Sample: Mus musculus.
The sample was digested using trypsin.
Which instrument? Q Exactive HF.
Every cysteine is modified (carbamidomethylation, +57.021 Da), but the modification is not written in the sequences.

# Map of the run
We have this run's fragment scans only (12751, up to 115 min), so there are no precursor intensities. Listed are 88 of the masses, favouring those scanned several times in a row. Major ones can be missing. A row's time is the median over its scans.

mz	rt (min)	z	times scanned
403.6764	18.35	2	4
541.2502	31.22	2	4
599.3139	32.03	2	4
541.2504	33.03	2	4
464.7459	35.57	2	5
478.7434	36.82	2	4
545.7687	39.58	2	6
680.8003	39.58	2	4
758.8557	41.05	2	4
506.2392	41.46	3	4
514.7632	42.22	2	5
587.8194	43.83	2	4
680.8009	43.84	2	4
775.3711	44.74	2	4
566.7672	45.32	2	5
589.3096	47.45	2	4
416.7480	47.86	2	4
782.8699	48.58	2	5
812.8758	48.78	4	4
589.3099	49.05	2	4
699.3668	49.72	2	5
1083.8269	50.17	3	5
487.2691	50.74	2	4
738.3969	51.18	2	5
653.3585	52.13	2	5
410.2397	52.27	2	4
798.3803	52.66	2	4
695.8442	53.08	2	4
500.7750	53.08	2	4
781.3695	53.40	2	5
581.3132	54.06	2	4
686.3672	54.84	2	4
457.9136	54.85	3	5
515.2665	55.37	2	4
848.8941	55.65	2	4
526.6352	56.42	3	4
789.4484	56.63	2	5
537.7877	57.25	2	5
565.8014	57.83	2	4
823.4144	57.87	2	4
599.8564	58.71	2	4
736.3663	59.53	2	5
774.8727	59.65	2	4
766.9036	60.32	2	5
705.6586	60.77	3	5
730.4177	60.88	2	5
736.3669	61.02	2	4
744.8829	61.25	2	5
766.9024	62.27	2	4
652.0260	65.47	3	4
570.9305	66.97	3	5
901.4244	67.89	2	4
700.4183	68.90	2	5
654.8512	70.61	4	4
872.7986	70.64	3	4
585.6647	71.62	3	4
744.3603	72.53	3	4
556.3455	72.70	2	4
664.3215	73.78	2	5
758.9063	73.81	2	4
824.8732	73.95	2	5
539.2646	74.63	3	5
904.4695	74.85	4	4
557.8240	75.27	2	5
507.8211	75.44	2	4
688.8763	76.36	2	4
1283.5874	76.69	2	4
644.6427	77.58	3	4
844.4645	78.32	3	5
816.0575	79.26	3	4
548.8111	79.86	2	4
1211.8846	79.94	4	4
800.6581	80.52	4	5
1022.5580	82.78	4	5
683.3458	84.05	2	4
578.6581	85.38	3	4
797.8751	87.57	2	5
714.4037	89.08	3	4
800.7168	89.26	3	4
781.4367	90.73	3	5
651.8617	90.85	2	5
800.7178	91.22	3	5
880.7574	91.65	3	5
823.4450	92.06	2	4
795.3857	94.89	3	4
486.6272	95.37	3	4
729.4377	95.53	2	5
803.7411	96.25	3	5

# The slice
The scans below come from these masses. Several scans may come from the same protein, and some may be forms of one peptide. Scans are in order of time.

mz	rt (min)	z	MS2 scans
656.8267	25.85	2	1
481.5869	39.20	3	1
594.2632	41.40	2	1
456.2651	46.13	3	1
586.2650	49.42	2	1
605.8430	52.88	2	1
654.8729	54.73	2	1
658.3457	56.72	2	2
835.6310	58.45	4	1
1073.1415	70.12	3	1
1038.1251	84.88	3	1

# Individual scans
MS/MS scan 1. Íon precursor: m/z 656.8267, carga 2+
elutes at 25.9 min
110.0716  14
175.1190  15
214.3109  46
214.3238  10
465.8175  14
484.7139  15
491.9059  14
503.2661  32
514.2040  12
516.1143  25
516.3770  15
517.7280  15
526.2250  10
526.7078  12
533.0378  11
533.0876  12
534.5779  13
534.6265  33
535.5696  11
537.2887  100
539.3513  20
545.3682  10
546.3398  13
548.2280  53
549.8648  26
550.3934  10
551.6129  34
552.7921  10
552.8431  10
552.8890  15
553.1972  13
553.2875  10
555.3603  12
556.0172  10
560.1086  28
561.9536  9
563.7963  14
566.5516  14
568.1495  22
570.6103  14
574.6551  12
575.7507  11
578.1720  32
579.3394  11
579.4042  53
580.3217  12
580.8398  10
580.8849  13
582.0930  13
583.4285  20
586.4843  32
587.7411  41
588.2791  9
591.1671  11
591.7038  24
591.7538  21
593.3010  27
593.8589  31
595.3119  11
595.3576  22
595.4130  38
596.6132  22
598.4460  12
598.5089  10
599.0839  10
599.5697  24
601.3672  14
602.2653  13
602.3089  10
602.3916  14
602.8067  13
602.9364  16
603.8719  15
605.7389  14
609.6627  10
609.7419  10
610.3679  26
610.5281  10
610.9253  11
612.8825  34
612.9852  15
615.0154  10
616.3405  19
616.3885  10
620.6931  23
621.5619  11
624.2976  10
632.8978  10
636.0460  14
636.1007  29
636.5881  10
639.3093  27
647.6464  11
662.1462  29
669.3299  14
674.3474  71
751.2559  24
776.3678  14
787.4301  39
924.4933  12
Match: ADTTHLHPQHR - secure
Identified fragments: 110.0716 imm H, 175.1190 y1+, 526.2250 b5+, 537.2887 y4+, 563.7963 y9++, 639.3093 b6+, 674.3474 y5+, 776.3678 b7+, 787.4301 y6+, 924.4933 y7+

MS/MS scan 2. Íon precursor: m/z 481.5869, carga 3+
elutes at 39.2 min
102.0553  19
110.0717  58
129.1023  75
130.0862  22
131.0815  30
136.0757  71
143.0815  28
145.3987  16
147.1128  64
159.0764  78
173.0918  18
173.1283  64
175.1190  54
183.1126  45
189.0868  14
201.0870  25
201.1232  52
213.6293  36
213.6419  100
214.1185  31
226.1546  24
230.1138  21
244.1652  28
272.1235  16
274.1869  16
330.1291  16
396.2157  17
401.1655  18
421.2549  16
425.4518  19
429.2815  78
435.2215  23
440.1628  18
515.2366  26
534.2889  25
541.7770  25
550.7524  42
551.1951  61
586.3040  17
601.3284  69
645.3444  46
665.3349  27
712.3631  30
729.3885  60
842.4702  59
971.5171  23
Match: LSAAEEIQGDGPKK - secure
Identified fragments: 102.0553 imm E, 129.1023 y1-H2O+, 130.0862 y1-NH3+, 147.1128 y1+, 173.1283 a2+, 183.1126 b2-H2O+, 201.1232 b2+, 230.1138 int. SAA, 244.1652 a3+, 272.1235 int. AAE, 330.1291 int. AEE, 401.1655 int. AAEE, 429.2815 y4+, 541.7770 y10-H2O++, 586.3040 y11++, 601.3284 y6+, 665.3349 y13++, 712.3631 y7-NH3+, 729.3885 y7+, 842.4702 y8+, 971.5171 y9+

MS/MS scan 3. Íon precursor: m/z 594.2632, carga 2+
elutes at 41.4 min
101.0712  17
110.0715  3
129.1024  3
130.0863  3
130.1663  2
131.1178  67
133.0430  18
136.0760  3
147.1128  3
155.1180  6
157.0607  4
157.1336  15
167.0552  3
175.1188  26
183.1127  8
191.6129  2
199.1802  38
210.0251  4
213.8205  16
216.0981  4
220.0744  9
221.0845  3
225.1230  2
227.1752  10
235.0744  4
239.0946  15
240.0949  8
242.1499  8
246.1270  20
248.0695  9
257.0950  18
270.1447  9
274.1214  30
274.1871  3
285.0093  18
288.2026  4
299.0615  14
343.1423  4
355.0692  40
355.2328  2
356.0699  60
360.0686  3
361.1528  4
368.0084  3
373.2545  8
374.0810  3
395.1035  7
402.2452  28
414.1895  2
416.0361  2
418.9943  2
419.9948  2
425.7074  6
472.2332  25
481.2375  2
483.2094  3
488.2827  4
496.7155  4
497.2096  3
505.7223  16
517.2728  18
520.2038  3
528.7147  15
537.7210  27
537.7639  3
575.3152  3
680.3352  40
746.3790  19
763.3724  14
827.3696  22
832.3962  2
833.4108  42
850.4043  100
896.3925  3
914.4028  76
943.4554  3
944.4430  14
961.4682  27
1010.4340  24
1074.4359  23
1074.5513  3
Match: ICSM[+15.9949]YDNLR - secure
Identified fragments: 133.0430 imm C(cam), 136.0760 imm Y, 175.1188 y1+, 246.1270 a2+, 274.1214 b2+, 288.2026 y2+, 343.1423 b3-H2O+, 361.1528 b3+, 395.1035 int. CSM[+15.9949], 402.2452 y3+, 414.1895 y6++, 505.7223 y8-CH4SO++, 517.2728 y4+, 528.7147 y8-H2O++, 537.7210 y8++, 680.3352 y5+, 763.3724 y6-CH4SO+, 827.3696 y6+, 850.4043 y7-CH4SO+, 896.3925 y7-H2O+, 914.4028 y7+, 1010.4340 y8-CH4SO+, 1074.4359 y8+

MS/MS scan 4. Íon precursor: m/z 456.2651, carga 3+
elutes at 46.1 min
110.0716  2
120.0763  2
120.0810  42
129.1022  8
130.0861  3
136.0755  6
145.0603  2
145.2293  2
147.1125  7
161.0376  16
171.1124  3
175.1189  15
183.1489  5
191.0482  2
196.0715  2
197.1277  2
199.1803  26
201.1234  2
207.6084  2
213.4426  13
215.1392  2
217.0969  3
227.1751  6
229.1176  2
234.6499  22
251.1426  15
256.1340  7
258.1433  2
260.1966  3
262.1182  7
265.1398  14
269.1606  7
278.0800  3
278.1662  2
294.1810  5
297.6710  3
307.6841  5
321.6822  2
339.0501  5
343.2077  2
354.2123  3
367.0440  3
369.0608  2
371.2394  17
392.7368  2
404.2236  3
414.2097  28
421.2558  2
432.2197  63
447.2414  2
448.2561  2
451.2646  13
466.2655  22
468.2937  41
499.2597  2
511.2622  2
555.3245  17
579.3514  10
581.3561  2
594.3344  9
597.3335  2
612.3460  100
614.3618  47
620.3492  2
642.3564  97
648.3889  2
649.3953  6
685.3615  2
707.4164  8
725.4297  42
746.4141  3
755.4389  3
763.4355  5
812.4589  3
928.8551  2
Match: RSTSPIIGSPPVR - secure
Identified fragments: 145.0603 int. GS, 171.1124 int. IG, 175.1189 y1+, 197.1277 int. PV, 199.1803 int. II-CO, 207.6084 b4-H2O++, 227.1751 int. II, 234.6499 y4++, 256.1340 b5-H2O++, 258.1433 int. IGS, 265.1398 b5++, 269.1606 y5-H2O++, 278.1662 y5++, 294.1810 int. PPV, 297.6710 y6-H2O++, 321.6822 b6++, 354.2123 y3-NH3+, 371.2394 y3+, 404.2236 a4+, 414.2097 b4-H2O+, 432.2197 b4+, 451.2646 y4-NH3+, 468.2937 y4+, 511.2622 b5-H2O+, 555.3245 y5+, 594.3344 y6-H2O+, 597.3335 y12-NH3++, 612.3460 y6+, 614.3618 a6+, 642.3564 b6+, 707.4164 y7-H2O+, 725.4297 y7+, 755.4389 b7+, 812.4589 b8+

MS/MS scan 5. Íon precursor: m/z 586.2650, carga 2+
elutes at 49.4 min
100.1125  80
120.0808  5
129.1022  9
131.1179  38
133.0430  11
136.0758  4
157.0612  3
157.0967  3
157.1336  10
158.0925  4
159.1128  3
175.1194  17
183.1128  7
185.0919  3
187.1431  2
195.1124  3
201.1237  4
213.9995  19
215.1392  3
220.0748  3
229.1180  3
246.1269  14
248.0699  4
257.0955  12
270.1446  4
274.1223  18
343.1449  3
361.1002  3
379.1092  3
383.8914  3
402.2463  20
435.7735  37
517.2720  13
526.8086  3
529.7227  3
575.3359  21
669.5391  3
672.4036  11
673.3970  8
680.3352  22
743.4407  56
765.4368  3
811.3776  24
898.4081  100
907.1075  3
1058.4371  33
Compared with scan 3, this peptide measures about 16.00 Da lighter. Recurring here: that scan's b2+, y1+, y3+, y4+ and y5+. Moved by the same mass, divided by the ion's charge: that scan's y6+ to 811.3776, y7+ to 898.4081, y8+ to 1058.4371, y8++ to 529.7227.
Match: ICSMYDNLR - secure
Identified fragments: 133.0430 imm C(cam), 136.0758 imm Y, 158.0925 y1-NH3+, 175.1194 y1+, 220.0748 int. CS-CO, 246.1269 a2+, 248.0699 int. CS, 274.1223 b2+, 343.1449 b3-H2O+, 361.1002 int. CSM-H2O, 379.1092 int. CSM, 402.2463 y3+, 517.2720 y4+, 529.7227 y8++, 680.3352 y5+, 811.3776 y6+, 898.4081 y7+, 1058.4371 y8+

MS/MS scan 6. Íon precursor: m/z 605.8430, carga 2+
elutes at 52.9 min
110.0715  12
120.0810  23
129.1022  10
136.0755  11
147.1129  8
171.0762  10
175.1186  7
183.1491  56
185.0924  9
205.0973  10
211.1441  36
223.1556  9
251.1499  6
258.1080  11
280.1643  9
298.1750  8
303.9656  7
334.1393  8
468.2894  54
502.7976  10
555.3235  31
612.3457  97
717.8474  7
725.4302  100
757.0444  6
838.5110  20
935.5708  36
Compared with scan 4, the neutral mass is about 156.10 Da lighter. Shared peaks include that scan's y1+, y4+, y5+, y6+ and y7+.
Match: STSPIIGSPPVR - secure
Identified fragments: 171.0762 b2-H2O+, 175.1186 y1+, 183.1491 int. PI-CO, 185.0924 int. SP, 211.1441 int. PI, 258.1080 b3-H2O+, 280.1643 int. SPI-H2O, 298.1750 int. SPI, 468.2894 y4+, 502.7976 y10-H2O++, 555.3235 y5+, 612.3457 y6+, 725.4302 y7+, 838.5110 y8+, 935.5708 y9+

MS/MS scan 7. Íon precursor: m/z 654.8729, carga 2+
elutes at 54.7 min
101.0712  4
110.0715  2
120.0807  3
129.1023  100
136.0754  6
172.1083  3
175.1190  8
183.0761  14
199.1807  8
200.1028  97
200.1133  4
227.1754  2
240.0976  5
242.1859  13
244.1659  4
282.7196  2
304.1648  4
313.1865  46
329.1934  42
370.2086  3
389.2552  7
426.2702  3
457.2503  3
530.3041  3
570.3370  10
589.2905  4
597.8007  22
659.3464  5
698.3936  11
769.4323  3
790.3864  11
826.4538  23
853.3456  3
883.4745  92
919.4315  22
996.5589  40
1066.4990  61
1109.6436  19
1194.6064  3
Match: AQLLGGAQLQPGR - secure
Identified fragments: 101.0712 imm Q, 172.1083 a2+, 175.1190 y1+, 183.0761 b2-NH3+, 199.1807 int. LL-CO, 200.1028 b2+, 227.1754 int. LL, 313.1865 b3+, 329.1934 y3+, 370.2086 int. QLQ, 426.2702 b4+, 457.2503 y4+, 570.3370 y5+, 698.3936 y6+, 769.4323 y7+, 826.4538 y8+, 883.4745 y9+, 996.5589 y10+, 1109.6436 y11+

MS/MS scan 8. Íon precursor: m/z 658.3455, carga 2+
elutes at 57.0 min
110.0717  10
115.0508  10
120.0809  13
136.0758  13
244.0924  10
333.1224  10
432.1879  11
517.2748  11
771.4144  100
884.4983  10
Match: VGQM[+15.9949]LPPAPSFR - uncertain
Identified fragments: 120.0809 imm F, 333.1224 int. GQM[+15.9949], 432.1879 b4+, 771.4144 y7+, 884.4983 y8+

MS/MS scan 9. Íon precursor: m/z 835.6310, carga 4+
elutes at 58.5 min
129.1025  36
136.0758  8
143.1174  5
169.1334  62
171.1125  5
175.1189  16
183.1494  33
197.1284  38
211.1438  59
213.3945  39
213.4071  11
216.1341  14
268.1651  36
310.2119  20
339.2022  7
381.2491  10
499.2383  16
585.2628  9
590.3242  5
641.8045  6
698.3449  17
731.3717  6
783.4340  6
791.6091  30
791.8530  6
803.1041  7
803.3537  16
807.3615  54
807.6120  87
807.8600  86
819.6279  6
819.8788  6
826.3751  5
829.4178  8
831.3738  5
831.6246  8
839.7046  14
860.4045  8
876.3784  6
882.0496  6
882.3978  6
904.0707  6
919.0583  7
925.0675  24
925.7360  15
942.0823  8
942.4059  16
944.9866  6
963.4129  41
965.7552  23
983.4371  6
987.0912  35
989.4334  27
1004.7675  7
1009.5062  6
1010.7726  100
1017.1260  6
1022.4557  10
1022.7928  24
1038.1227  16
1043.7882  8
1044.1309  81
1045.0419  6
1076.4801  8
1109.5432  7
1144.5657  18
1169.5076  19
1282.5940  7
Match: LPVAADEQTGNGERDEM[+15.9949]DLLGDHEENLAER - probable
Identified fragments: 175.1189 y1+, 183.1494 a2+, 211.1438 b2+, 268.1651 int. PVA, 310.2119 b3+, 339.2022 int. PVAA, 381.2491 b4+, 499.2383 y8++, 585.2628 y10++, 641.8045 y11++, 698.3449 y12++, 731.3717 y6+, 807.3615 y29++++, 807.6120 y29++++ iso1, 807.8600 y29++++ iso2, 819.6279 precursor-CH4SO++++, 819.8788 precursor-CH4SO++++ iso1, 831.3738 precursor-NH3++++, 831.6246 precursor-NH3++++ iso1, 860.4045 y7+, 882.0496 y23+++, 925.0675 y24+++, 942.4059 y16-H2O++, 963.4129 y25+++, 987.0912 y26+++, 1010.7726 y27+++, 1043.7882 y28+++, 1169.5076 y10+, 1282.5940 b13+

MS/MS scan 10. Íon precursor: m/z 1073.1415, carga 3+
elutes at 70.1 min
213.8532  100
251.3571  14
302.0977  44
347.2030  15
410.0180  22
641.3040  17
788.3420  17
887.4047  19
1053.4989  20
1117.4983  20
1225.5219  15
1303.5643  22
Match: GEDLQSSDPAIESTQNNQWTEVM[+15.9949]FM[+15.9949]ATR - probable
Identified fragments: 302.0977 b3+, 347.2030 y3+, 641.3040 y5+, 788.3420 y6+, 887.4047 y7+, 1053.4989 y9-CH4SO+, 1117.4983 y9+, 1225.5219 b12-NH3+, 1303.5643 y10+

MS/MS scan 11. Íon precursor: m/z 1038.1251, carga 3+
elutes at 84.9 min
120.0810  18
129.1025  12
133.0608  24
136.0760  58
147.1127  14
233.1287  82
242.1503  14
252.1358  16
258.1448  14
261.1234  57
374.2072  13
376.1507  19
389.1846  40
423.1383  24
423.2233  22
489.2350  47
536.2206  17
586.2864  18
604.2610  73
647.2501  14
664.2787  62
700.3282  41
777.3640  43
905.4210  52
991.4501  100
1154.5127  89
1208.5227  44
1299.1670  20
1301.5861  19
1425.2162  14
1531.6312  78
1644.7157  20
Match: IQM[+15.9949]M[+15.9949]QLQSTDPYLDDFYYQNYFEK - secure
Identified fragments: 120.0810 imm F, 129.1025 y1-H2O+, 136.0760 imm Y, 147.1127 y1+, 233.1287 int. PY-CO, 242.1503 b2+, 258.1448 y2-H2O+, 261.1234 int. PY, 374.2072 int. PYL, 376.1507 int. DPY, 389.1846 b3+, 423.1383 int. QM[+15.9949]M[+15.9949], 423.2233 y3+, 489.2350 int. DPYL, 536.2206 b4+, 586.2864 y4+, 604.2610 int. PYLDD, 647.2501 b5-NH3+, 664.2787 b5+, 700.3282 y5+, 777.3640 b6+, 905.4210 b7+, 991.4501 y7+, 1154.5127 y8+, 1208.5227 b10+, 1301.5861 y9+, 1531.6312 y11+, 1644.7157 y12+

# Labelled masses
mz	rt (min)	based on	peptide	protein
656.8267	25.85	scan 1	ADTTHLHPQHR	Patl1
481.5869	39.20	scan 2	LSAAEEIQGDGPKK	Patl1
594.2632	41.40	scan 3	ICSM[+15.9949]YDNLR	Patl1
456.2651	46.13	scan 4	RSTSPIIGSPPVR	Patl1
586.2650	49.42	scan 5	ICSMYDNLR	Patl1
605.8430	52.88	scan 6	STSPIIGSPPVR	Patl1
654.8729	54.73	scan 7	AQLLGGAQLQPGR	Patl1
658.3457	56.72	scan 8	VGQM[+15.9949]LPPAPSFR (uncertain)	Patl1, if the peptide is right
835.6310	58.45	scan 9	LPVAADEQTGNGERDEM[+15.9949]DLLGDHEENLAER	Patl1
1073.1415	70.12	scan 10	GEDLQSSDPAIESTQNNQWTEVM[+15.9949]FM[+15.9949]ATR	Patl1
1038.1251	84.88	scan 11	IQM[+15.9949]M[+15.9949]QLQSTDPYLDDFYYQNYFEK	Patl1

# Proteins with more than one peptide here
- Scans 1, 2, 3, 4, 5, 6, 7, 9, 10 and 11: 9 peptides of Protein PAT1 homolog 1 (Patl1, Q3TC46). These scans cover residues 60-89, 176-188, 264-276, 352-362, 416-439, 443-456, 562-570 and 696-723 of its 770 residues. Scan 8 may belong here too.